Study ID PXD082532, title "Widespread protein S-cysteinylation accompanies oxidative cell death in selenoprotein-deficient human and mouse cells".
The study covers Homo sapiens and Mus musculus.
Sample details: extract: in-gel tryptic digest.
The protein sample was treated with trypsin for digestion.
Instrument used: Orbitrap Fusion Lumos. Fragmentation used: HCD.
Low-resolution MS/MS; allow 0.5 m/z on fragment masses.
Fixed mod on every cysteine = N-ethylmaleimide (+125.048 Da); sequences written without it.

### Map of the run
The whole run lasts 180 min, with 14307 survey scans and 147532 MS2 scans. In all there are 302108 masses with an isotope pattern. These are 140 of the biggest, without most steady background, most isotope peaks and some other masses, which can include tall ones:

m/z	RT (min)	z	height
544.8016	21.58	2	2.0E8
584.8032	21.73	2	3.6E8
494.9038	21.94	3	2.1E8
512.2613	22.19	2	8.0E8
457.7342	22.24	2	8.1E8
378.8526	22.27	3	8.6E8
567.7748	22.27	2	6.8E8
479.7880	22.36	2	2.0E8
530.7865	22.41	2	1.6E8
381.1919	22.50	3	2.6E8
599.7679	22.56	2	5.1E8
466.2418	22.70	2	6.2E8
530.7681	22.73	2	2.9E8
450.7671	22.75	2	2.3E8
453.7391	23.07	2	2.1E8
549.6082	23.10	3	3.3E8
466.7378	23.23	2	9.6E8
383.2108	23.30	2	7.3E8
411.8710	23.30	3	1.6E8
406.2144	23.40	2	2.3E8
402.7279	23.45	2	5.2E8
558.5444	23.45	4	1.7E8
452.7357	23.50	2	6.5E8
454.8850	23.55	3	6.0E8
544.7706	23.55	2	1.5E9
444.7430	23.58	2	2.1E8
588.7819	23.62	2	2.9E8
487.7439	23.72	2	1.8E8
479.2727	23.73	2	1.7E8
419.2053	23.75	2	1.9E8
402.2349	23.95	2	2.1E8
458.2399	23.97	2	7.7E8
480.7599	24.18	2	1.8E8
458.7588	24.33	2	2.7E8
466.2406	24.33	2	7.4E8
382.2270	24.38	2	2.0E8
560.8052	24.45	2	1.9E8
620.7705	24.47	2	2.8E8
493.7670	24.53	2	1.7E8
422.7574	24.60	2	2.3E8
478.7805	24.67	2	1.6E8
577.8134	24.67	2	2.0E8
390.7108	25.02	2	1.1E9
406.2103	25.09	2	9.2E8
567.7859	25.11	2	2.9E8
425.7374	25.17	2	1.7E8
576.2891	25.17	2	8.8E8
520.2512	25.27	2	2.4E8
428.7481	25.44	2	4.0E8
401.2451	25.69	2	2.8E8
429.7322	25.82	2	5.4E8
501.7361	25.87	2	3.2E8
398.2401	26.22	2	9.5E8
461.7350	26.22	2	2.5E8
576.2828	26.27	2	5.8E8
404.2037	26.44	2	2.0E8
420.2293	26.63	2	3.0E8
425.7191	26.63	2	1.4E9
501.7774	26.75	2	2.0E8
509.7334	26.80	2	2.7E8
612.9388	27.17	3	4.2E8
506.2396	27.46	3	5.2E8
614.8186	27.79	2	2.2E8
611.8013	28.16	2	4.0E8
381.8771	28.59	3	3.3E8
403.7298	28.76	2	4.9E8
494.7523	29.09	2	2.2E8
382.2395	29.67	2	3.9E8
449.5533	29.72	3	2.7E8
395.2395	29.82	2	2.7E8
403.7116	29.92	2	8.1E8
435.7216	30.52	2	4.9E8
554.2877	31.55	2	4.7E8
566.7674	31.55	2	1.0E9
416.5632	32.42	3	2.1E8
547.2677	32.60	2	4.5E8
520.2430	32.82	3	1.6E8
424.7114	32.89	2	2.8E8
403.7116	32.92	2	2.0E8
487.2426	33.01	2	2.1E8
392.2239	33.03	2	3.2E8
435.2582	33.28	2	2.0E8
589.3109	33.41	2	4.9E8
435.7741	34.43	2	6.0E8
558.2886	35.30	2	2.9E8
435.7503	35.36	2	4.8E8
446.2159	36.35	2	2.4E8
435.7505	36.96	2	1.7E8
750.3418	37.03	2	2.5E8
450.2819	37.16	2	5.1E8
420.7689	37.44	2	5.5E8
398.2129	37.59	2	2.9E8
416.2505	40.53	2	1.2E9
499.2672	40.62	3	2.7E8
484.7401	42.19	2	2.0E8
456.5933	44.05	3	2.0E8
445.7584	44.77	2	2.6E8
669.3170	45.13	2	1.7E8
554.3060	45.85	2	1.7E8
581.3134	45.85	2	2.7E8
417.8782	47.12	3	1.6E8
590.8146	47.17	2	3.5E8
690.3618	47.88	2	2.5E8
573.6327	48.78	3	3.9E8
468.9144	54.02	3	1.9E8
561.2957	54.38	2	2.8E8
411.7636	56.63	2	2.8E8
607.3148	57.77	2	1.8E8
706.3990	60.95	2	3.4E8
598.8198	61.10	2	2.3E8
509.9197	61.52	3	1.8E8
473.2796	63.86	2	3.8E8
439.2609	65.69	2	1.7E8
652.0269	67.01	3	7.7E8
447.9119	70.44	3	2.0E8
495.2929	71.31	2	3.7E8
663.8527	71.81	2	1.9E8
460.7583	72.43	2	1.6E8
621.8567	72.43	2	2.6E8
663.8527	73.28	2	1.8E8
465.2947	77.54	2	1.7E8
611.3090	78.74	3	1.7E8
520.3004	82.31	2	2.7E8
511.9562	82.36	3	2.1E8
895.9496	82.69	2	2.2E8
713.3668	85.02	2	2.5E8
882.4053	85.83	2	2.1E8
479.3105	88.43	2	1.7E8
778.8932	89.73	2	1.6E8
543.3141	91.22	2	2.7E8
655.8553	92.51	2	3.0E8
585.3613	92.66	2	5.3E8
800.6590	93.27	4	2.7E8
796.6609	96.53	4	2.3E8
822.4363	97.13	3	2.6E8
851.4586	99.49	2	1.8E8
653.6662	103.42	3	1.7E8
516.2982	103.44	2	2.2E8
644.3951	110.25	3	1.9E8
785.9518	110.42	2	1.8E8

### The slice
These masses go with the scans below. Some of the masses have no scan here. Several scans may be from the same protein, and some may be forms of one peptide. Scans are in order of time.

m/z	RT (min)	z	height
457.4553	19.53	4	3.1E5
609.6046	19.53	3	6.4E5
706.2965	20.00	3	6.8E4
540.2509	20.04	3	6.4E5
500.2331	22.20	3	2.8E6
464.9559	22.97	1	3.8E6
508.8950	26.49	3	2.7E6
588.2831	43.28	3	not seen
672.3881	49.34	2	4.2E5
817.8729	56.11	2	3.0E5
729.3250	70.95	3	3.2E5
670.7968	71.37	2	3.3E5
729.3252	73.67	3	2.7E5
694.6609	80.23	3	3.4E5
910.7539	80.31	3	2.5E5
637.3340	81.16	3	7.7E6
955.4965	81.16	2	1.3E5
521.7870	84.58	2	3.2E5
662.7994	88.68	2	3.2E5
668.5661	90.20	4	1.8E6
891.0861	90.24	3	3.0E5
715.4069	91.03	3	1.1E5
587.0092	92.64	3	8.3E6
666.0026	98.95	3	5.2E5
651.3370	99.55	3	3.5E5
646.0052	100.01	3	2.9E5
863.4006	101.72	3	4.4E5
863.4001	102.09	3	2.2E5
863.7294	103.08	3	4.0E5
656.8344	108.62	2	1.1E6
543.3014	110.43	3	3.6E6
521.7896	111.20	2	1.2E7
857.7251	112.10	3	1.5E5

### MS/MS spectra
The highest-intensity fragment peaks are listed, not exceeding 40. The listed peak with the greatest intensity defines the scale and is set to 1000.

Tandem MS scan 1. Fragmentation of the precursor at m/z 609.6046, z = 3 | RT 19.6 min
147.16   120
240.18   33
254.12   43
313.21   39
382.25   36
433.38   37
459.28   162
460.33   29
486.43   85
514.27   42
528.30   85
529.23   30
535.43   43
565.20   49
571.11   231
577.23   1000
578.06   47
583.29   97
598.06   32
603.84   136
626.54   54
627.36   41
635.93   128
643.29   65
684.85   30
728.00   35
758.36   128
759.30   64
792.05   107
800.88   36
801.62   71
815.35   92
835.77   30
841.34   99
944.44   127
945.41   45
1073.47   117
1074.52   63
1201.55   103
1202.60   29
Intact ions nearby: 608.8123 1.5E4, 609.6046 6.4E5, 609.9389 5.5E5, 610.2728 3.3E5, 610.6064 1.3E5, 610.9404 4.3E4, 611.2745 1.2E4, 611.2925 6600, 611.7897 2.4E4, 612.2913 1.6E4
Annotated peaks:
- y1 +K, 147.16
- y4 +PSK, 459.28
- y9++, 535.43
- y14++, 835.77
- b2 +RP, 254.12
- b4 +ME, 514.27
- b5 +E, 643.29
- b6 +D, 758.36
- b7 +G, 815.35
- b8 +E, 944.44
- b9 +E, 1073.47
- b10 +K, 1201.55
- b14++, 841.34
- y7-H2O++, 433.38
- y9-H3PO4++, 486.43
- b11-H3PO4++, 635.93
- b13-H3PO4++, 728.00
- b14-H3PO4++, 792.05
- y5-H3PO4 or b9-H2O++, 528.30
- precursor-H3PO4+++, 577.23
- precursor-H2O+++, 603.84
- y4 M+1, 460.33
- b6 M+1, 759.30
- b8 M+1, 945.41
- b9 M+1, 1074.52
- b10 M+1, 1202.60
Proposed peptide: RPMEEDGEEKS(+79.97)PSKK (0.98)
Source protein: Interleukin enhancer-binding factor 3 (ILF3, Q12906, Homo sapiens)

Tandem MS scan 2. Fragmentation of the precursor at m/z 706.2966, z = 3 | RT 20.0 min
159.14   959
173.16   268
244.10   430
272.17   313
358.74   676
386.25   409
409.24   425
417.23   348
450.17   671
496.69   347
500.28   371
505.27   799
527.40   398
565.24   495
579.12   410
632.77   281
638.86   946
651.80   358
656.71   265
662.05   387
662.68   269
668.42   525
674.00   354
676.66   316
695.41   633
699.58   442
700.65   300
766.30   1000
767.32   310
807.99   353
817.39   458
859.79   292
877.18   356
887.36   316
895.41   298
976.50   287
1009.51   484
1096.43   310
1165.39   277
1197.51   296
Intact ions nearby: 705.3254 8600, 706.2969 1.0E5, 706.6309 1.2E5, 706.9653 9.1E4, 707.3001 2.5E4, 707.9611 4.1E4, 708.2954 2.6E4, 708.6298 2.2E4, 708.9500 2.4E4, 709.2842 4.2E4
Annotated peaks:
- y4, 450.17
- y7 +SGT, 695.41
- y8 +A, 766.30
- y9 +E, 895.41
- y10 +N, 1009.51
- y10++, 505.27
- y11 +S, 1096.43
- y12 +T, 1197.51
- b14++, 676.66
- y3-H2O++, 173.16
- a2, 159.14
- y8 M+1, 767.32
Proposed peptide: DAPSSSSSNSTSNEASGTSSEK (0.90)
Source protein: Zinc finger and BTB domain-containing protein 11 (ZBTB11, O95625, Homo sapiens)

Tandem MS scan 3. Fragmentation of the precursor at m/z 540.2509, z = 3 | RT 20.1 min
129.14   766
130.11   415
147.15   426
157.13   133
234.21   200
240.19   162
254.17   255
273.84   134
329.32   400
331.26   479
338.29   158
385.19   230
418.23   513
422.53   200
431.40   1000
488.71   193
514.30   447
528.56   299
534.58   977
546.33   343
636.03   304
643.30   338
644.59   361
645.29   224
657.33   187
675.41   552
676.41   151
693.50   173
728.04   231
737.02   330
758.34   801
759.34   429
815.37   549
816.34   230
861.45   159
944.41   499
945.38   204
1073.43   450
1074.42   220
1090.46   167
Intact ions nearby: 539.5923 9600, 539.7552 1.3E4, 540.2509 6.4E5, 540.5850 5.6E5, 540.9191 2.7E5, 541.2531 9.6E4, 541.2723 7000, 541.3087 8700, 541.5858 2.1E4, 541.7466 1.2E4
Against scan 1, the neutral mass is about 208.06 Da lighter. The peaks in common include scan 1's b2, b4, b5, b6, b7, b8, b9 and y1. Moved by the same mass, divided by the ion's charge: that scan's b14++ to 737.02 (b13++ here), y9++ to 431.40 (y8++ here).
Annotated peaks:
- y1 +K, 147.15
- y2 +S, 234.21
- y3 +P, 331.26
- y4 +S, 418.23
- y5 +K, 546.33
- y5++, 273.84
- y6 +E, 675.41
- y6++, 338.29
- y8 +GE, 861.45
- y8++, 431.40
- y9++ +D, 488.71
- b2 +RP, 254.17
- b3 +M, 385.19
- b4 +E, 514.30
- b5 +E, 643.30
- b6 +D, 758.34
- b7 +G, 815.37
- b8 +E, 944.41
- b9 +E, 1073.43
- b11++ +KS, 644.59
- b12++ +P, 693.50
- b13++ +S, 737.02
- y6-H2O, 657.33
- b11-H2O++, 636.03
- b13-H2O++, 728.04
- a1 or y1-H2O, 129.14
- precursor-H2O+++, 534.58
- y6 M+1, 676.41
- b6 M+1, 759.34
- b7 M+1, 816.34
- b8 M+1, 945.38
- b9 M+1, 1074.42
Proposed peptide: RPMEEDGEEKSPSK (0.99)
Source protein: Interleukin enhancer-binding factor 3 (ILF3, Q12906, Homo sapiens)

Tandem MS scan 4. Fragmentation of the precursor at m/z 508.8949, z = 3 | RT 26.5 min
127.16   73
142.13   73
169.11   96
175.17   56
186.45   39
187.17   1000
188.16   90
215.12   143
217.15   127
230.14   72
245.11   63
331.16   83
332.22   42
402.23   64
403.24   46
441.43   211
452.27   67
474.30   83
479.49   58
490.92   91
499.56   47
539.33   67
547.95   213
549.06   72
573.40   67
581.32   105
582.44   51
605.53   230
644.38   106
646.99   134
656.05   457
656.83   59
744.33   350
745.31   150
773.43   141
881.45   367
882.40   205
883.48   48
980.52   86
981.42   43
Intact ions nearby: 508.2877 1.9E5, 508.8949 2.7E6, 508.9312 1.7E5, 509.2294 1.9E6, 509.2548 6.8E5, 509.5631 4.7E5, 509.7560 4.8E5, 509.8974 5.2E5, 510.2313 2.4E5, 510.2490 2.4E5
Annotated peaks:
- y1 +R, 175.17
- y3 +NY, 452.27
- y4 +E, 581.32
- y5 +Y, 744.33
- y6 +H, 881.45
- y6++, 441.43
- y7 +V, 980.52
- y7++, 490.92
- y8++ +N, 547.95
- y9++ +N(+0.98), 605.53
- y10++ +T, 656.05
- b2 +DV, 215.12
- b6, 644.38
- y10-H2O++, 646.99
- a2, 187.17
- y4 M+1, 582.44
- y5 M+1, 745.31
- y6 M+1, 882.40
- y7 M+1, 981.42
Proposed peptide: DVTN(+0.98)NVHYENYR (0.60); or DVTNN(+0.98)VHYENYR (0.30)
Source protein: Septin-7 (SEPTIN7, Q16181, Homo sapiens)

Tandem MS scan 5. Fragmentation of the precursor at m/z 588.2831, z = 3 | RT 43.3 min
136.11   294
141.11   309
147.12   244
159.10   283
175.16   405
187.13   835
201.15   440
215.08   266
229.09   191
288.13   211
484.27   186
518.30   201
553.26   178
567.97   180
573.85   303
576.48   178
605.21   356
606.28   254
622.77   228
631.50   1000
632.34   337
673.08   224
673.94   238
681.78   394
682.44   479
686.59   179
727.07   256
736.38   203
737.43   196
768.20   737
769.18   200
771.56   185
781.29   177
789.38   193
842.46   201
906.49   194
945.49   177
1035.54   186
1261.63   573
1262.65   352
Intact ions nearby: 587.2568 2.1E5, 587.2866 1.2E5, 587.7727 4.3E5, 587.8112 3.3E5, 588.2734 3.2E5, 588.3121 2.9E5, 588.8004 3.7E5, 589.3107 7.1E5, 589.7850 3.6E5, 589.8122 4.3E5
Annotated peaks:
- y1 +K, 147.12
- y6, 906.49
- y7 +E, 1035.54
- y7++, 518.30
- y9 +PE, 1261.63
- y9++, 631.50
- y10++ +T, 681.78
- y12++ +TL, 789.38
- b2 +AD, 187.13
- b3 +T, 288.13
- b4++ +L, 201.15
- y10-H2O++, 673.08
- b5-H2O, 484.27
- a2, 159.10
- y9-NH3++ or y9-H2O++, 622.77
- y9 M+1, 1262.65
Proposed peptide: ADTLTPEECQQFKK (0.99)
Source protein: Septin-7 (SEPTIN7, Q16181, Homo sapiens)

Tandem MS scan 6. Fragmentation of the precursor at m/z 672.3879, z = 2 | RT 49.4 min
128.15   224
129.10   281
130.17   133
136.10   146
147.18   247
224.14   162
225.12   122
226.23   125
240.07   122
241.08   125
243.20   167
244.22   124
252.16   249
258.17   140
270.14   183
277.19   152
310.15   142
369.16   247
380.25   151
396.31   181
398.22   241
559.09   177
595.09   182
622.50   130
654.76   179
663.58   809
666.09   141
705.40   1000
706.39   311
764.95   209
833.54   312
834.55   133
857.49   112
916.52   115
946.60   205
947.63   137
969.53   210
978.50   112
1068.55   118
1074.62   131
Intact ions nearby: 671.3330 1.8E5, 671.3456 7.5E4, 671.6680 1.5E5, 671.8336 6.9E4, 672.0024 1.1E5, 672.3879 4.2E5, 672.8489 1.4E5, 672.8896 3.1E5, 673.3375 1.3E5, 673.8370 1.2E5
Annotated peaks:
- y1 +K, 147.18
- y2 +Y, 310.15
- y6, 705.40
- y7 +K, 833.54
- y8 +L, 946.60
- y9 +Q, 1074.62
- y10++ +N, 595.09
- b2 +(+42.01)-LN, 270.14
- b3 +Q, 398.22
- y1-H2O, 129.10
- b2-H2O, 252.16
- b3-H2O, 380.25
- a1, 128.15
- precursor-H2O++, 663.58
- immonium Y, 136.10
- y6 M+1, 706.39
- y7 M+1, 834.55
- y8 M+1, 947.63
Proposed peptide: (+42.01)-LNQLKPGLQYK (0.85)
Source protein: Interleukin enhancer-binding factor 3 (ILF3, Q12906, Homo sapiens)

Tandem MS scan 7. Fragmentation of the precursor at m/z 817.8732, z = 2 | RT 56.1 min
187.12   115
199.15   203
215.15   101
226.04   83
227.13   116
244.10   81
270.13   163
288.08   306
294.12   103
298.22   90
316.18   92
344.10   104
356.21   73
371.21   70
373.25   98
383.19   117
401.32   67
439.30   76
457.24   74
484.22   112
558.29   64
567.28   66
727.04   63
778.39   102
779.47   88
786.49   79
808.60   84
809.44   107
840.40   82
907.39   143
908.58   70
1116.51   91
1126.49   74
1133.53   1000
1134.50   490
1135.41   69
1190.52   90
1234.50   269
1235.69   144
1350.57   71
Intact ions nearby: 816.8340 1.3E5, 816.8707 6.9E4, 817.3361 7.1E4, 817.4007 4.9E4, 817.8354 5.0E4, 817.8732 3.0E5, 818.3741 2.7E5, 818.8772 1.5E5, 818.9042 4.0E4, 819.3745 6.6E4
Compared with scan 5, this peptide measures about 128.10 Da lighter. The peaks in common include scan 5's b2 and b3. Moved by the same mass, divided by the ion's charge: scan 5's y6 to 778.39 (y5 here), y7 to 907.39 (y6 here), y9 to 1133.53 (y8 here), y9++ to 567.28 (y8++ here).
Annotated peaks:
- y2 +FK, 294.12
- y5 +CQQ, 778.39
- y6 +E, 907.39
- y8 +PE, 1133.53
- y8++, 567.28
- y9 +T, 1234.50
- b2 +AD, 187.12
- b3 +T, 288.08
- b4 +L, 401.32
- y8-NH3, 1116.51
- y8-H2O++, 558.29
- b3-H2O, 270.13
- b4-H2O, 383.19
- b5-H2O, 484.22
- b8-NH3, 840.40
- a4, 373.25
- y6 M+1, 908.58
- y8 M+1, 1134.50
- y9 M+1, 1235.69
Proposed peptide: ADTLTPEECQQFK (0.99)
Source protein: Septin-7 (SEPTIN7, Q16181, Homo sapiens)

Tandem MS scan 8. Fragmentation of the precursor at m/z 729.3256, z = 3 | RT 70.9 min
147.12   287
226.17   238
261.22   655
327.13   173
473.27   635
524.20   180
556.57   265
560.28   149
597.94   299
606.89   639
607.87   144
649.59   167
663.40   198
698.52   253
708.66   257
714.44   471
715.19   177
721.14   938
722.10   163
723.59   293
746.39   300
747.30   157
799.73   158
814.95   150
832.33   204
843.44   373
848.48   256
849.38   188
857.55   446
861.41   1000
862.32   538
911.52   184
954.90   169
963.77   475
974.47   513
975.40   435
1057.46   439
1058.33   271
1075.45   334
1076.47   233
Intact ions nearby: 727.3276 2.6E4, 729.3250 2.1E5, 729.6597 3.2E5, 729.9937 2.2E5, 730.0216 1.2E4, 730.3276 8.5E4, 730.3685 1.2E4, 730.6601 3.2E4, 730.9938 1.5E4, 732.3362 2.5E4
Annotated peaks:
- y1 +K, 147.12
- y2 +N, 261.22
- y4 +PD, 473.27
- y5 +S, 560.28
- y6 +W, 746.39
- y7 +D, 861.41
- y9++ +HL, 556.57
- y14++, 832.33
- b4, 524.20
- b9, 1075.45
- b12++ +HLD, 721.14
- b14++ +WS, 857.55
- b16++ +PD, 963.77
- b9-H2O, 1057.46
- b14-H2O++, 848.48
- b10-H2O++ or y10-H2O++, 597.94
- y10++ or b10++, 606.89
- y11++ or b11++, 663.40
- y7-H2O or b7-H2O, 843.44
- b16-H2O++ or b16-NH3++, 954.90
- y8 or b8, 974.47
- precursor-H2O+++, 723.59
- y6 M+1, 747.30
- y7 M+1, 862.32
- b9-H2O M+1, 1058.33
- b9 M+1, 1076.47
Proposed peptide: CTGHSSYITHLDWSPDNK (0.99)
Source protein: Echinoderm microtubule-associated protein-like 4 (EML4, Q9HC35, Homo sapiens)

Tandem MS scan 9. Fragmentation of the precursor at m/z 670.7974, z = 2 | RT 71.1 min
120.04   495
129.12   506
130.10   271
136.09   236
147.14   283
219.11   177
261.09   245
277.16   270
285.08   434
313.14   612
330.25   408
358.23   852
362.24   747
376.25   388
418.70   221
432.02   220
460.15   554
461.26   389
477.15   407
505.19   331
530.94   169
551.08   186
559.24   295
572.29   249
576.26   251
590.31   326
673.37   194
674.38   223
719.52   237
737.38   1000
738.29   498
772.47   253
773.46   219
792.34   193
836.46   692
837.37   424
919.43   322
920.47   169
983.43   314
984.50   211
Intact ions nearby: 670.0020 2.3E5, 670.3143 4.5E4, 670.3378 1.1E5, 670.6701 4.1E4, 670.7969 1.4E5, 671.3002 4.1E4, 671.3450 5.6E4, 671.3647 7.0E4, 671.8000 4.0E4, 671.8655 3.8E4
Annotated peaks:
- y1 +K, 147.14
- y2 +N, 261.09
- y3 +T, 362.24
- y5 +EV, 590.31
- y6 +M(+15.99), 737.38
- y7 +V, 836.46
- y7++, 418.70
- y8 +F, 983.43
- b2 +CE, 358.23
- b3 +F, 505.19
- y1-H2O, 129.12
- y5-H2O, 572.29
- a2, 330.25
- a3, 477.15
- a4, 576.26
- immonium F, 120.04
- y6 M+1, 738.29
- y7 M+1, 837.37
- y8 M+1, 984.50
Proposed peptide: CEFVM(+15.99)EVTNK (0.99)
Source protein: UTP--glucose-1-phosphate uridylyltransferase (UGP2, Q16851, Homo sapiens)

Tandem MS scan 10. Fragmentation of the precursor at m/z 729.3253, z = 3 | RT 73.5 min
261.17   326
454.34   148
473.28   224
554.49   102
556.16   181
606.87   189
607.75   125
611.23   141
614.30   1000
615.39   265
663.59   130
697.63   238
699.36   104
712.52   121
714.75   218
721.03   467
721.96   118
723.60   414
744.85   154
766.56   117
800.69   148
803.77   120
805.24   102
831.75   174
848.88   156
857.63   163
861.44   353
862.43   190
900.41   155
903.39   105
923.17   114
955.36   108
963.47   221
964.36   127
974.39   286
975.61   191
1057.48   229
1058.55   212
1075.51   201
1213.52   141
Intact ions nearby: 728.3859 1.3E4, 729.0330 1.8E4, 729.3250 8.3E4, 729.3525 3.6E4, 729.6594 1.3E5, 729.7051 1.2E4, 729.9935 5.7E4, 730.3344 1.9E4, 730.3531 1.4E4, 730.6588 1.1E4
Same precursor as scan 8, but 3 min later. The peaks in common include scan 8's b9, b12++, b14++, b16++, y2, y4, y7 and y9++.
Annotated peaks:
- y2 +NK, 261.17
- y4 +PD, 473.28
- y7 +DWS, 861.44
- y9++ +HL, 556.16
- y12++ +YIT, 744.85
- y15++ +HSS, 900.41
- b5, 611.23
- b9, 1075.51
- b12++ +HLD, 721.03
- b14++ +WS, 857.63
- b16++ +PD, 963.47
- b9-H2O, 1057.48
- y10++ or b10++, 606.87
- y11++ or b11++, 663.59
- b8 or y8, 974.39
- precursor-H2O+++, 723.60
- y7 M+1, 862.43
Proposed peptide: CTGHSSYITHLDWSPDNK (0.99)
Source protein: Echinoderm microtubule-associated protein-like 4 (EML4, Q9HC35, Homo sapiens)

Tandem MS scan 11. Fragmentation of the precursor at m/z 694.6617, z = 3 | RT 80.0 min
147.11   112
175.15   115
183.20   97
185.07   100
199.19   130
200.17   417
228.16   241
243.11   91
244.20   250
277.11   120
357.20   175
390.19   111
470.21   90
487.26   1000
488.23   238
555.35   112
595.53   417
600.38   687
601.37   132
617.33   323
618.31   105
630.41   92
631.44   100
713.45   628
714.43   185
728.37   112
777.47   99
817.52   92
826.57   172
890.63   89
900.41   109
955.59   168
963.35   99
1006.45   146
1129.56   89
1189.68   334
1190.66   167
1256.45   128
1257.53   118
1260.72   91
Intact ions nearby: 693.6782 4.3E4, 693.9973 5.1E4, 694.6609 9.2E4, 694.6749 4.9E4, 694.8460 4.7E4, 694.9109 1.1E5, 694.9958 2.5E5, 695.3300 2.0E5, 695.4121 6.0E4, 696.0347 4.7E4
Annotated peaks:
- y1 +R, 175.15
- y4 +SGA, 390.19
- y5 +P, 487.26
- y5++, 244.20
- y6 +L, 600.38
- y7 +I, 713.45
- y8 +L, 826.57
- y9 +E, 955.59
- b2 +NL, 228.16
- b3 +E, 357.20
- b10, 1256.45
- b15++, 890.63
- y5-NH3, 470.21
- b5-H2O, 617.33
- b8-NH3, 963.35
- b9-H2O++, 555.35
- a2, 200.17
- y5 M+1, 488.23
- y6 M+1, 601.37
- b5-H2O M+1, 618.31
- y7 M+1, 714.43
- b10 M+1, 1257.53
Proposed peptide: NLEYDDETM(+15.99)ELILPSGAR (0.99)
Source protein: Cytoplasmic 60S subunit biogenesis factor ZNF622 (ZNF622, Q969S3, Homo sapiens)

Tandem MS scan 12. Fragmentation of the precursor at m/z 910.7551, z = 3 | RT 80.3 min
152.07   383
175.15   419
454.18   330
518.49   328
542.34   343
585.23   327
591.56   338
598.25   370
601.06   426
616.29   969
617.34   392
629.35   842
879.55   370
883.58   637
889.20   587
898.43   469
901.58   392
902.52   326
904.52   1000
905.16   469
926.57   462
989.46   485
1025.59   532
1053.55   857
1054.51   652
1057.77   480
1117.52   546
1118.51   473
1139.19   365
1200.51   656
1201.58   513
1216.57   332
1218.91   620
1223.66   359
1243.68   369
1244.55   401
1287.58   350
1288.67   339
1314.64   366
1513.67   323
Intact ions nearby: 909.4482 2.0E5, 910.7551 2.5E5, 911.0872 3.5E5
Annotated peaks: none
Proposed peptide: unassigned

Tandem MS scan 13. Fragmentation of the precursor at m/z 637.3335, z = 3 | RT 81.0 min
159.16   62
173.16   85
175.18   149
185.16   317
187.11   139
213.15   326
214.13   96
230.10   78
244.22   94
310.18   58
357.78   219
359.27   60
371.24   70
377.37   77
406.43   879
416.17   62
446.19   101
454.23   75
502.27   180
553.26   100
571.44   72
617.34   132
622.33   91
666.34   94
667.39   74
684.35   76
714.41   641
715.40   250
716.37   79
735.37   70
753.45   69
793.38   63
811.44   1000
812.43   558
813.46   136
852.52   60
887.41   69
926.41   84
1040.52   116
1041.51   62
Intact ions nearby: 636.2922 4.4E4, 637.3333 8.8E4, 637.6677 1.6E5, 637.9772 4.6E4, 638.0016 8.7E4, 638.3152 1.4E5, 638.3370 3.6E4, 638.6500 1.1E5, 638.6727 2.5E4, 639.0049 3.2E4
Annotated peaks:
- y1 +R, 175.18
- y4 +VLD, 502.27
- y5 +D, 617.34
- y6 +P, 714.41
- y6++, 357.78
- y7 +P, 811.44
- y7++, 406.43
- y8 +D, 926.41
- y9 +N, 1040.52
- b2 +VL, 213.15
- b6, 571.44
- b7 +L, 684.35
- y7-H2O, 793.38
- b6-H2O, 553.26
- b7-H2O, 666.34
- b8-H2O, 753.45
- b9-H2O, 852.52
- a2, 185.16
- y6 M+1, 715.40
- y7 M+1, 812.43
- y9 M+1, 1041.51
Proposed peptide: VLAGETLSVNDPPDVLDR (0.99)
Source protein: Interleukin enhancer-binding factor 3 (ILF3, Q12906, Homo sapiens)

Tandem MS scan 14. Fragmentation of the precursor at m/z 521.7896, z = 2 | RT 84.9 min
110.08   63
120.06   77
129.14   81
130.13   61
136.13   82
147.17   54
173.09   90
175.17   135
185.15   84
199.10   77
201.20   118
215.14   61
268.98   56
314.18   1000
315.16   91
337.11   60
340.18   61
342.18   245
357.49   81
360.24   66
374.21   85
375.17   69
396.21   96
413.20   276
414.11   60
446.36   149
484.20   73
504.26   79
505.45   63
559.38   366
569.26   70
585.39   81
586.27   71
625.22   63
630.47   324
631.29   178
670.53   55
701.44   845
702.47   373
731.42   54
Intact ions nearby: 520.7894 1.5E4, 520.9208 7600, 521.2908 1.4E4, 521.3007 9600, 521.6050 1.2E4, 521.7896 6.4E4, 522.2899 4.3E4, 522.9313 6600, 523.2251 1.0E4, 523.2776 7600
Annotated peaks:
- y1 +R, 175.17
- y4 +ASL, 446.36
- y5 +L, 559.38
- y6 +A, 630.47
- y7 +A, 701.44
- b2 +CL, 342.18
- b3 +A, 413.20
- b4 +A, 484.20
- b3-NH3, 396.21
- a1, 201.20
- a2, 314.18
- b3 M+1, 414.11
- y6 M+1, 631.29
- y7 M+1, 702.47
Proposed peptide: CLAALASLR (0.99)
Source protein: Interleukin enhancer-binding factor 3 (ILF3, Q12906, Homo sapiens)

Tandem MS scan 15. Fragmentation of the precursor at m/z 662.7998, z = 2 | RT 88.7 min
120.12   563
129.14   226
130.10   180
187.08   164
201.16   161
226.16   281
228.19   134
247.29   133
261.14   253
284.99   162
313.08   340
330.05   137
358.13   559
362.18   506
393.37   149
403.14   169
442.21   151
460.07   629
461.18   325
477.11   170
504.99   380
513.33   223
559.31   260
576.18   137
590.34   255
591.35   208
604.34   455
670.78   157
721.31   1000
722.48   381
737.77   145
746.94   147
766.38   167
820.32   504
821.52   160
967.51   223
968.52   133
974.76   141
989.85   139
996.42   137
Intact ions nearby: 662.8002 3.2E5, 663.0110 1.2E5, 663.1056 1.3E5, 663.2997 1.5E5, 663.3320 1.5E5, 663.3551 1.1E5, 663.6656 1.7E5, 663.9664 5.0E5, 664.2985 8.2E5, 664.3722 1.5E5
Compared with scan 9, this peptide measures about 16.00 Da lighter. Recurring here: that scan's b2, b3, y2, y3 and y5. Moved by the same mass: scan 9's y6 to 721.31, y7 to 820.32, y8 to 967.51.
Annotated peaks:
- y2 +NK, 261.14
- y3 +T, 362.18
- y5 +EV, 590.34
- y6 +M, 721.31
- y7 +V, 820.32
- y8 +F, 967.51
- b2 +CE, 358.13
- b3 +F, 504.99
- b4 +V, 604.34
- y1-H2O, 129.14
- a1, 201.16
- a2, 330.05
- a3, 477.11
- a4, 576.18
- immonium F, 120.12
- y6 M+1, 722.48
- y8 M+1, 968.52
Proposed peptide: CEFVMEVTNK (0.99)
Source protein: UTP--glucose-1-phosphate uridylyltransferase (UGP2, Q16851, Homo sapiens)

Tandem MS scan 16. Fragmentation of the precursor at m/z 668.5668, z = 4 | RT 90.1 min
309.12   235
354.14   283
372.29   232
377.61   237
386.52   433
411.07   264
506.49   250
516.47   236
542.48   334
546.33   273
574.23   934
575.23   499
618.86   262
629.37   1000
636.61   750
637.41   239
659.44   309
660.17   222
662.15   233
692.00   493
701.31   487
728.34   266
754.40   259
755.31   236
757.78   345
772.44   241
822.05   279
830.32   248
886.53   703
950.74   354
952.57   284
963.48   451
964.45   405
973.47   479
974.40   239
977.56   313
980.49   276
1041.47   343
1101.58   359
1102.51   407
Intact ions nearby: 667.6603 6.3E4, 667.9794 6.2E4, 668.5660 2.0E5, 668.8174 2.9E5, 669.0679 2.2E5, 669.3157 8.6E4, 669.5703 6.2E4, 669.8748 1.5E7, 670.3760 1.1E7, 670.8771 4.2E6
Annotated peaks:
- y5, 629.37
- y6 +V, 728.34
- y8 +NM, 973.47
- y9 +Q, 1101.58
- y13++, 757.78
- y14++ +E, 822.05
- y15++ +E, 886.53
- y16++ +Q, 950.74
- b5, 574.23
- b7 +PT, 772.44
- b17-H2O++, 963.48
- a5, 546.33
- y11++ or b11++, 636.61
- b12-H2O++ or y12-H2O++, 692.00
- b12++ or y12++, 701.31
- b7-H2O or y19+++, 754.40
- y8 M+1, 974.40
Proposed peptide: HSSVYPTQEELEAVQNMVSHTER (0.99)
Source protein: Interleukin enhancer-binding factor 3 (ILF3, Q12906, Homo sapiens)

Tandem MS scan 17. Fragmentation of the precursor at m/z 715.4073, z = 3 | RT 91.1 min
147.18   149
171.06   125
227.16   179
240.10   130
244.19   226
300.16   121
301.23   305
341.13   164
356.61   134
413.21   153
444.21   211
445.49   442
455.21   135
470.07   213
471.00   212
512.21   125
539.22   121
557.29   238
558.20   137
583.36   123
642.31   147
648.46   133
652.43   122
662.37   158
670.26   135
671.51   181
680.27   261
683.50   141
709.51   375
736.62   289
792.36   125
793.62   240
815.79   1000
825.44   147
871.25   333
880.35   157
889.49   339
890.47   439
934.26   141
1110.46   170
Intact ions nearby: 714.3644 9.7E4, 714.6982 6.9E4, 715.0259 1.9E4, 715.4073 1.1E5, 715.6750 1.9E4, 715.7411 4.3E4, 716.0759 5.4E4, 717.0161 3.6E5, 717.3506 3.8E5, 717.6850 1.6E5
Annotated peaks: none
Proposed peptide: unassigned

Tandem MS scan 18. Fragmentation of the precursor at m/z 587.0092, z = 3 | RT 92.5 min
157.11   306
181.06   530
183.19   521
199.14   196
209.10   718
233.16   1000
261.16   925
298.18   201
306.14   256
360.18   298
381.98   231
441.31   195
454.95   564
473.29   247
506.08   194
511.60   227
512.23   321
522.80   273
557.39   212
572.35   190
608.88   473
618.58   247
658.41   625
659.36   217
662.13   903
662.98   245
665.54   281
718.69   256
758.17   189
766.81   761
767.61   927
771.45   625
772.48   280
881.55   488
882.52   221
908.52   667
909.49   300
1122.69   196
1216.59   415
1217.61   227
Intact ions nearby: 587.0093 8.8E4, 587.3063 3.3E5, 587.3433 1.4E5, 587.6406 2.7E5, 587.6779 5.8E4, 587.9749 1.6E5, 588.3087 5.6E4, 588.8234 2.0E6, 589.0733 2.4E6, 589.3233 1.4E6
Annotated peaks:
- y5, 557.39
- y6 +T, 658.41
- y7 +L, 771.45
- y8 +H, 908.52
- y8++, 454.95
- y9++ +I, 511.60
- y10 +T, 1122.69
- y11++ +L, 618.58
- y12++ +S, 662.13
- y13++ +L, 718.69
- y14++ +P, 766.81
- y1-H2O, 157.11
- y14-H2O++, 758.17
- b2-H2O, 209.10
- b3-H2O, 306.14
- a2, 199.14
- y6 M+1, 659.36
- y7 M+1, 772.48
- y8 M+1, 909.49
Proposed peptide: EPPLSLTIHLTSPVVR (0.99)
Source protein: Interleukin enhancer-binding factor 3 (ILF3, Q12906, Homo sapiens)

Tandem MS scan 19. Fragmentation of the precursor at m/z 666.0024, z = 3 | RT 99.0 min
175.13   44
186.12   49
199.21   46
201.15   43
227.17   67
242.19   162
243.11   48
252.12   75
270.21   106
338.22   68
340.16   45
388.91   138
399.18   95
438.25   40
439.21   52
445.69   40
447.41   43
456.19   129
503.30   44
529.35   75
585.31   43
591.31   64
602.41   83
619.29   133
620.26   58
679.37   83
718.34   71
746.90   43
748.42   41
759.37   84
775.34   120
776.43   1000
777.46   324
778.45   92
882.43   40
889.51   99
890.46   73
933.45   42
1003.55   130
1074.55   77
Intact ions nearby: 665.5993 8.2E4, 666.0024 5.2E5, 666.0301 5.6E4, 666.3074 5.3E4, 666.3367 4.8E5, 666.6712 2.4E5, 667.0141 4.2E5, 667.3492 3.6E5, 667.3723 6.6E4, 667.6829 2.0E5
Annotated peaks:
- y1 +R, 175.13
- y2 +Y, 338.22
- y5 +NQV, 679.37
- y5++, 340.16
- y6 +P, 776.43
- y6++, 388.91
- y7 +L, 889.51
- y8 +N, 1003.55
- y9 +A, 1074.55
- b2 +(+42.01)-NL, 270.21
- b3 +E, 399.18
- b4 +G, 456.19
- b5 +Y, 619.29
- b6 +V, 718.34
- b7 +G, 775.34
- y6-NH3, 759.37
- b2-H2O, 252.12
- b4-H2O, 438.25
- b4-NH3, 439.21
- a2, 242.19
- a5, 591.31
- b5 M+1, 620.26
- y6 M+1, 777.46
Proposed peptide: (+42.01)-NLEGYVGFANLPNQVYR (0.85)
Source protein: Septin-7 (SEPTIN7, Q16181, Homo sapiens)

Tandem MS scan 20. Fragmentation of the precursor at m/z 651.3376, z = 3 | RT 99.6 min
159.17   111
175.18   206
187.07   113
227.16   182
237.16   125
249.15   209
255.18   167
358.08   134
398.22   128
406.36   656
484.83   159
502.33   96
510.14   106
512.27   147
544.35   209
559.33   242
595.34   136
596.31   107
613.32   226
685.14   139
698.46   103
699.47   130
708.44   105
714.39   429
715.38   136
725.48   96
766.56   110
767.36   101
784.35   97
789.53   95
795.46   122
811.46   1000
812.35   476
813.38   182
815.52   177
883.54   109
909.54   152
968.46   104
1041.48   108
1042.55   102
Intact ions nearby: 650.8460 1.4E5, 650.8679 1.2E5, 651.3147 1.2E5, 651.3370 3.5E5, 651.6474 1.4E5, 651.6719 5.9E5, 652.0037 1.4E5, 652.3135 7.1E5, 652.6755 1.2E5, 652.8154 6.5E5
Annotated peaks:
- y1 +R, 175.18
- y4 +VLD, 502.33
- y6 +PD, 714.39
- y7 +P, 811.46
- y7++, 406.36
- b2 +(+42.01)-VL, 255.18
- b5 +AGE, 512.27
- b6 +T, 613.32
- b2-H2O, 237.16
- b6-H2O, 595.34
- b7-H2O, 708.44
- b8-H2O, 795.46
- b15-H2O++, 766.56
- a2, 227.16
- a7, 698.46
- y6 M+1, 715.38
- y7 M+1, 812.35
Proposed peptide: (+42.01)-VLAGETLSVNDPPDVLDR (0.40)
Source protein: Interleukin enhancer-binding factor 3 (ILF3, Q12906, Homo sapiens), if the peptide is right

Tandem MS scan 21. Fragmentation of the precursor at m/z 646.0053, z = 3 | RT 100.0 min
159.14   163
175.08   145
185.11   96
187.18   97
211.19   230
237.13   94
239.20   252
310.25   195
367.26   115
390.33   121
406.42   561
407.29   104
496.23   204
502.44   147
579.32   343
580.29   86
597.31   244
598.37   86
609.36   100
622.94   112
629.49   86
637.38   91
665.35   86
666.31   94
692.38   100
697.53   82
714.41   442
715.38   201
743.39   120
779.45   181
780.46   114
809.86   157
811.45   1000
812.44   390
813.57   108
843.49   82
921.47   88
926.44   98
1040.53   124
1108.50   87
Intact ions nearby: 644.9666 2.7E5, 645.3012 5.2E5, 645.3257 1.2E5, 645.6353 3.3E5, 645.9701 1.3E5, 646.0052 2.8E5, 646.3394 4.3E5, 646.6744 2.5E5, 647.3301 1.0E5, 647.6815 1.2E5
Compared with scan 13, this peptide measures about 26.02 Da heavier. Recurring here: that scan's y1, y4, y6, y7, y7++, y8 and y9. Shifted by that mass: that scan's b2 to 239.20, b6 to 597.31.
Annotated peaks:
- y1 +R, 175.08
- y4 +VLD, 502.44
- y6 +PD, 714.41
- y7 +P, 811.45
- y7++, 406.42
- y8 +D, 926.44
- y9 +N, 1040.53
- b2 +(+26.02)-VL, 239.20
- b3 +A, 310.25
- b4 +G, 367.26
- b5 +E, 496.23
- b6 +T, 597.31
- b6-H2O, 579.32
- b7-H2O, 692.38
- b8-H2O, 779.45
- a2, 211.19
- b6-H2O M+1, 580.29
- b6 M+1, 598.37
- y6 M+1, 715.38
- b8-H2O M+1, 780.46
- y7 M+1, 812.44
Proposed peptide: (+26.02)-VLAGETLSVNDPPDVLDR (0.85)
Source protein: Interleukin enhancer-binding factor 3 (ILF3, Q12906, Homo sapiens)

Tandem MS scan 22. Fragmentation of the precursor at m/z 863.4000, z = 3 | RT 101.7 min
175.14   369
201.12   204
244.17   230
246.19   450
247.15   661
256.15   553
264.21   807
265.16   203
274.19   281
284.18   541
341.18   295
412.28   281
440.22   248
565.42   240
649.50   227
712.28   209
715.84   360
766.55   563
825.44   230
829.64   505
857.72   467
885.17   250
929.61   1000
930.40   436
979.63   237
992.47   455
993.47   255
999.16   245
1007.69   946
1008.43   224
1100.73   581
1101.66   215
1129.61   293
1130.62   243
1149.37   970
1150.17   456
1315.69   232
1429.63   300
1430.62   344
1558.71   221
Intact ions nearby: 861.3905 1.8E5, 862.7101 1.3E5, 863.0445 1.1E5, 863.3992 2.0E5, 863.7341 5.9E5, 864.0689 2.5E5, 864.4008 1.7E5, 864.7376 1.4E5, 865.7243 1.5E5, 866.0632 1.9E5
Annotated peaks:
- y1 +R, 175.14
- y3++ +IL, 201.12
- y5 +FT, 649.50
- y7 +CD, 992.47
- y8 +H, 1129.61
- y8++, 565.42
- y10 +GE, 1315.69
- y11 +N, 1429.63
- y12 +E, 1558.71
- y13++ +V, 829.64
- y15++ +AE, 929.61
- y17++ +GV, 1007.69
- y18++ +W, 1100.73
- y19++ +P, 1149.37
- y19+++, 766.55
- y14-H2O++, 885.17
- b2-H2O, 274.19
- a2, 264.21
- precursor-H2O+++, 857.72
- y7 M+1, 993.47
- y8 M+1, 1130.62
Proposed peptide: QYPWGVAEVENGEHCDFTILR (0.99)
Source protein: Septin-7 (SEPTIN7, Q16181, Homo sapiens)

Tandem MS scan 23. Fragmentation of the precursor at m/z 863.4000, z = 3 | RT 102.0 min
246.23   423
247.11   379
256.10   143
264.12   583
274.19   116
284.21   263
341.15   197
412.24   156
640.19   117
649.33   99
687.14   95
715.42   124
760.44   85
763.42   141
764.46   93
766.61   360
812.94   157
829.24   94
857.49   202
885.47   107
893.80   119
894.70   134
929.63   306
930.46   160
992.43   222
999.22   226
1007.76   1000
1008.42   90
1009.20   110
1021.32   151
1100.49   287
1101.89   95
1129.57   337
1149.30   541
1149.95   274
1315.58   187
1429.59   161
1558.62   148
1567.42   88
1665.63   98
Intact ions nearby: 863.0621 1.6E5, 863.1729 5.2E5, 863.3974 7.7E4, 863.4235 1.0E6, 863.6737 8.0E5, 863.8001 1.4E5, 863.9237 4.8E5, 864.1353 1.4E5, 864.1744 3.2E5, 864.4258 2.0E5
The same precursor as scan 22 and at about the same time. Recurring here: that scan's y11, y12, y13++, y15++, y17++, y18++, y19++ and y19+++.
Annotated peaks:
- y5, 649.33
- y7 +CD, 992.43
- y8 +H, 1129.57
- y10 +GE, 1315.58
- y11 +N, 1429.59
- y11++, 715.42
- y12 +E, 1558.62
- y13++ +V, 829.24
- y14++ +E, 893.80
- y15++ +A, 929.63
- y17++ +GV, 1007.76
- y18++ +W, 1100.49
- y19++ +P, 1149.30
- y19+++, 766.61
- a2, 264.12
- precursor-H2O+++, 857.49
Proposed peptide: QYPWGVAEVENGEHCDFTILR (0.99)
Source protein: Septin-7 (SEPTIN7, Q16181, Homo sapiens)

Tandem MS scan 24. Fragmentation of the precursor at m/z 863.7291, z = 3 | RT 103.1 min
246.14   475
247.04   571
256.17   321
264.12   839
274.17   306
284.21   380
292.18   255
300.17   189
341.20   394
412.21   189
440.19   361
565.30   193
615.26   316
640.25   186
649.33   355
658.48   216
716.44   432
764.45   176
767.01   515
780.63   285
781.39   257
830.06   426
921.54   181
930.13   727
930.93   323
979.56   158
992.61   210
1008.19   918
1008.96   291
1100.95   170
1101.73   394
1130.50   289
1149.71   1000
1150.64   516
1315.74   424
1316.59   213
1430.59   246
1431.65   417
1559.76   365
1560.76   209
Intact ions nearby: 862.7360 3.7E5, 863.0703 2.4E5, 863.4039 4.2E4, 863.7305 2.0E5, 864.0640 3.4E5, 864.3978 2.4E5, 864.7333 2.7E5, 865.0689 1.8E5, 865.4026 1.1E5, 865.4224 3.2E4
Compared with scan 22, this peptide measures about 0.99 Da heavier. The peaks in common include that scan's y5, y7, y8++, y10, y13++, y18++, y19++ and y19+++.
Annotated peaks:
- y5, 649.33
- y6 +D, 764.45
- y7 +C, 992.61
- y8++ +H, 565.30
- y10 +GE, 1315.74
- y10++, 658.48
- y11 +N(+0.98), 1430.59
- y12 +E, 1559.76
- y12++, 780.63
- y13++ +V, 830.06
- y15++ +AE, 930.13
- y16++ +V, 979.56
- y17++ +G, 1008.19
- y18++ +W, 1100.95
- y19++ +P, 1149.71
- y19+++, 767.01
- b2 +QY, 292.18
- b2-H2O, 274.17
- b5-NH3, 615.26
- a2, 264.12
- y10 M+1, 1316.59
- y12 M+1, 1560.76
Proposed peptide: QYPWGVAEVEN(+0.98)GEHCDFTILR (0.95)
Source protein: Septin-7 (SEPTIN7, Q16181, Homo sapiens)

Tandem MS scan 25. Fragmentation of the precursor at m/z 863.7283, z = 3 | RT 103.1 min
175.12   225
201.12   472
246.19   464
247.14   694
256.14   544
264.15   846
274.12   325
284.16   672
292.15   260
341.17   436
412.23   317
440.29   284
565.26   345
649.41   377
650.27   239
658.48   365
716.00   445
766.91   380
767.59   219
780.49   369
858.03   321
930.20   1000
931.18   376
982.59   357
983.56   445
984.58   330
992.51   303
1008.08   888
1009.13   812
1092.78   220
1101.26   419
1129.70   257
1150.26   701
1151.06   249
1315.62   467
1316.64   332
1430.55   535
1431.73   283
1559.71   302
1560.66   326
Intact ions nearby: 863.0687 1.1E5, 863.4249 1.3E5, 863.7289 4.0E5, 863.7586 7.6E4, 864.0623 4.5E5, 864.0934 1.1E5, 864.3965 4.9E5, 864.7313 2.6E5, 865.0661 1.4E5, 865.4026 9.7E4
The same precursor as scan 24 and at about the same time. The peaks in common include that scan's y10++, y11, y12, y12++, y15++, y17++, y18++ and y19+++.
Annotated peaks:
- y1 +R, 175.12
- y3++ +IL, 201.12
- y5 +FT, 649.41
- y7 +CD, 992.51
- y8 +H, 1129.70
- y8++, 565.26
- y10 +GE, 1315.62
- y10++, 658.48
- y11 +N(+0.98), 1430.55
- y11++, 716.00
- y12 +E, 1559.71
- y12++, 780.49
- y15++ +AEV, 930.20
- y17++ +GV, 1008.08
- y18++ +W, 1101.26
- y19+++ +P, 766.91
- b2 +QY, 292.15
- y18-NH3++, 1092.78
- b2-H2O, 274.12
- a2, 264.15
- precursor-H2O+++, 858.03
- y10 M+1, 1316.64
- y11 M+1, 1431.73
- y12 M+1, 1560.66
Proposed peptide: QYPWGVAEVEN(+0.98)GEHCDFTILR (0.98)
Source protein: Septin-7 (SEPTIN7, Q16181, Homo sapiens)

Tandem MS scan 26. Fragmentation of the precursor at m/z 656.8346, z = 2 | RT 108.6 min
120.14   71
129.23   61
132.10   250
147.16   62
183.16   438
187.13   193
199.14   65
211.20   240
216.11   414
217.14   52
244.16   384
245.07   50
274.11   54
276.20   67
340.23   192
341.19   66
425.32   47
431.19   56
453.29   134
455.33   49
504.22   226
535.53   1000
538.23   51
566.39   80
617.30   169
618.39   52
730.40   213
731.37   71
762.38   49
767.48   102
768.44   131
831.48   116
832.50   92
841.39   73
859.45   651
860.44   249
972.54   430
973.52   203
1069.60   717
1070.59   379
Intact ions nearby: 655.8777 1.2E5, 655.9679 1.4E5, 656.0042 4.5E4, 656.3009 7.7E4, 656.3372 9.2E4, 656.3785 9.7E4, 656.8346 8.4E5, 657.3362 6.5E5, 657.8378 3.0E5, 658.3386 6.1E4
Annotated peaks:
- y1 +K, 147.16
- y2 +E, 276.20
- y3 +C, 504.22
- y4 +L, 617.30
- y5 +L, 730.40
- y6 +E, 859.45
- y7 +L, 972.54
- y8 +P, 1069.60
- y8++, 535.53
- b2 +GW, 244.16
- b3 +P, 341.19
- y1-H2O, 129.23
- y6-H2O, 841.39
- a2, 216.11
- y4 M+1, 618.39
- y5 M+1, 731.37
- y6 M+1, 860.44
- y7 M+1, 973.52
- y8 M+1, 1070.59
Proposed peptide: GWPLELLCEK (0.70); or GWPLELICEK (0.30)
Source protein: Interleukin enhancer-binding factor 3 (ILF3, Q12906, Homo sapiens) (or a close relative)

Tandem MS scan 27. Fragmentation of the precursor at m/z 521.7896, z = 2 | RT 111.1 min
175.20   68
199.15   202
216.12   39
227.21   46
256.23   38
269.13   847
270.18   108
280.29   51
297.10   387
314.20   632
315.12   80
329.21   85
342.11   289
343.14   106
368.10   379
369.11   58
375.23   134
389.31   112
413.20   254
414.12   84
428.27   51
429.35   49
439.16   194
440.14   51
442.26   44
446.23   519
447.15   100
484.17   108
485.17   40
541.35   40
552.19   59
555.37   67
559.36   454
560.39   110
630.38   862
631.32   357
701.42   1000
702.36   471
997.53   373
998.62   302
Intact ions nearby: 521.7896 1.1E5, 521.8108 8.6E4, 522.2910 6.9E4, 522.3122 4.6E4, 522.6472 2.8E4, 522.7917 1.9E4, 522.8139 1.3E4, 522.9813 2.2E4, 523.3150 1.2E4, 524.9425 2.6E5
The same precursor as scan 14, but 26 min later. Recurring here: scan 14's b2, b3, b4, y1, y4, y5, y6 and y7.
Annotated peaks:
- y1 +R, 175.20
- y3 +SL, 375.23
- y4 +A, 446.23
- y5 +L, 559.36
- y5++, 280.29
- y6 +A, 630.38
- y7 +A, 701.42
- b2 +CL, 342.11
- b3 +A, 413.20
- b4 +A, 484.17
- y4-H2O, 428.27
- y5-H2O, 541.35
- a2, 314.20
- b3 M+1, 414.12
- y4 M+1, 447.15
- b4 M+1, 485.17
- y5 M+1, 560.39
- y6 M+1, 631.32
- y7 M+1, 702.36
Proposed peptide: CLAALASLR (0.99)
Source protein: Interleukin enhancer-binding factor 3 (ILF3, Q12906, Homo sapiens)

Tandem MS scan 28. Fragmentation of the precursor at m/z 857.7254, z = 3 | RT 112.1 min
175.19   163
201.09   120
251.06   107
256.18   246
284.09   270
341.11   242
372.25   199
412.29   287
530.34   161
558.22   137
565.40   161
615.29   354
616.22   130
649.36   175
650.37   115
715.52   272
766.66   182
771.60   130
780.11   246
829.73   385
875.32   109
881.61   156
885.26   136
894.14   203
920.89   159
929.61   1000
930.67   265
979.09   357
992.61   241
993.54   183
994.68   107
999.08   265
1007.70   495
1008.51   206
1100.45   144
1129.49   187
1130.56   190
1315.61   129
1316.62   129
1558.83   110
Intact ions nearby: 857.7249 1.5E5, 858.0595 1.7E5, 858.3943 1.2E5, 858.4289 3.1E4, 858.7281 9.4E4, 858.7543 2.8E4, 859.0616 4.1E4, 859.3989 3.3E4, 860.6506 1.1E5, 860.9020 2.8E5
Against scan 22, the neutral mass is about 17.02 Da lighter. Recurring here: that scan's y8++, y10, y12, y13++, y15++, y17++, y18++ and y19+++.
Annotated peaks:
- y1 +R, 175.19
- y3++ +IL, 201.09
- y5 +FT, 649.36
- y7 +CD, 992.61
- y8 +H, 1129.49
- y8++, 565.40
- y10 +GE, 1315.61
- y11++ +N, 715.52
- y12 +E, 1558.83
- y12++, 780.11
- y13++ +V, 829.73
- y14++ +E, 894.14
- y15++ +A, 929.61
- y16++ +V, 979.09
- y17++ +G, 1007.70
- y18++ +W, 1100.45
- y19+++ +P, 766.66
- b3 +(-17.03)-QYP, 372.25
- b4 +W, 558.22
- b5 +G, 615.29
- a4, 530.34
- b5 M+1, 616.22
- y7 M+1, 993.54
- y10 M+1, 1316.62
Proposed peptide: (-17.03)-QYPWGVAEVENGEHCDFTILR (0.99)
Source protein: Septin-7 (SEPTIN7, Q16181, Homo sapiens)

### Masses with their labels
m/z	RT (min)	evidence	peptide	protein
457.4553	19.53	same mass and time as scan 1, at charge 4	RPMEEDGEEKS(+79.97)PSKK	ILF3
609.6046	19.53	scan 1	RPMEEDGEEKS(+79.97)PSKK	ILF3
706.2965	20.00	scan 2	DAPSSSSSNSTSNEASGTSSEK	ZBTB11
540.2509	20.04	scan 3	RPMEEDGEEKSPSK	ILF3
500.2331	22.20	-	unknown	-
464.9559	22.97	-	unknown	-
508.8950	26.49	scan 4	DVTN(+0.98)NVHYENYR (site uncertain)	SEPTIN7
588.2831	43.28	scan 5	ADTLTPEECQQFKK	SEPTIN7
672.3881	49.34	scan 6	(+42.01)-LNQLKPGLQYK	ILF3
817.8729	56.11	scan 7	ADTLTPEECQQFK	SEPTIN7
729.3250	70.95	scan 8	CTGHSSYITHLDWSPDNK	EML4
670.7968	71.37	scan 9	CEFVM(+15.99)EVTNK	UGP2
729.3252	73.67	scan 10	CTGHSSYITHLDWSPDNK	EML4
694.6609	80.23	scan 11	NLEYDDETM(+15.99)ELILPSGAR	ZNF622
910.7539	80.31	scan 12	unknown	-
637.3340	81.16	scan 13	VLAGETLSVNDPPDVLDR	ILF3
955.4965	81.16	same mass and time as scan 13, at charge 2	VLAGETLSVNDPPDVLDR	ILF3
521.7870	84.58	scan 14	CLAALASLR	ILF3
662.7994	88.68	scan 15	CEFVMEVTNK	UGP2
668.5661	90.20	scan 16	HSSVYPTQEELEAVQNMVSHTER	ILF3
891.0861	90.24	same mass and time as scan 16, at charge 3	HSSVYPTQEELEAVQNMVSHTER	ILF3
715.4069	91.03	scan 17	unknown	-
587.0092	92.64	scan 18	EPPLSLTIHLTSPVVR	ILF3
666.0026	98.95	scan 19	(+42.01)-NLEGYVGFANLPNQVYR	SEPTIN7
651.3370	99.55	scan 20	(+42.01)-VLAGETLSVNDPPDVLDR (only a guess)	ILF3, if the peptide is right
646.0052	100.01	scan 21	(+26.02)-VLAGETLSVNDPPDVLDR	ILF3
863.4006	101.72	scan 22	QYPWGVAEVENGEHCDFTILR	SEPTIN7
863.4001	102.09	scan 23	QYPWGVAEVENGEHCDFTILR	SEPTIN7
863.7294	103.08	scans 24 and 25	QYPWGVAEVEN(+0.98)GEHCDFTILR	SEPTIN7
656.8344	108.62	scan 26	GWPLELLCEK (I or L uncertain)	ILF3 (or a close relative)
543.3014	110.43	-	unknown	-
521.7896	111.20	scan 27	CLAALASLR	ILF3
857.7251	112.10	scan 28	(-17.03)-QYPWGVAEVENGEHCDFTILR	SEPTIN7

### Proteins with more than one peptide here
- Scans 1, 3, 6, 13, 14, 16, 18, 21, 26 and 27: 8 peptides of Interleukin enhancer-binding factor 3 (ILF3, Q12906, Homo sapiens). These scans cover residues 18-40, 162-177, 183-200, 203-211, 248-257, 372-386 and 409-419 of its 894 residues. 1 of the peptides could also come from a close relative. Scan 20 may belong here too.
- Scans 4, 5, 7, 19, 22, 23, 24, 25 and 28: 5 peptides of Septin-7 (SEPTIN7, Q16181, Homo sapiens). These scans cover residues 26-42, 196-209, 266-286 and 299-310 of its 437 residues.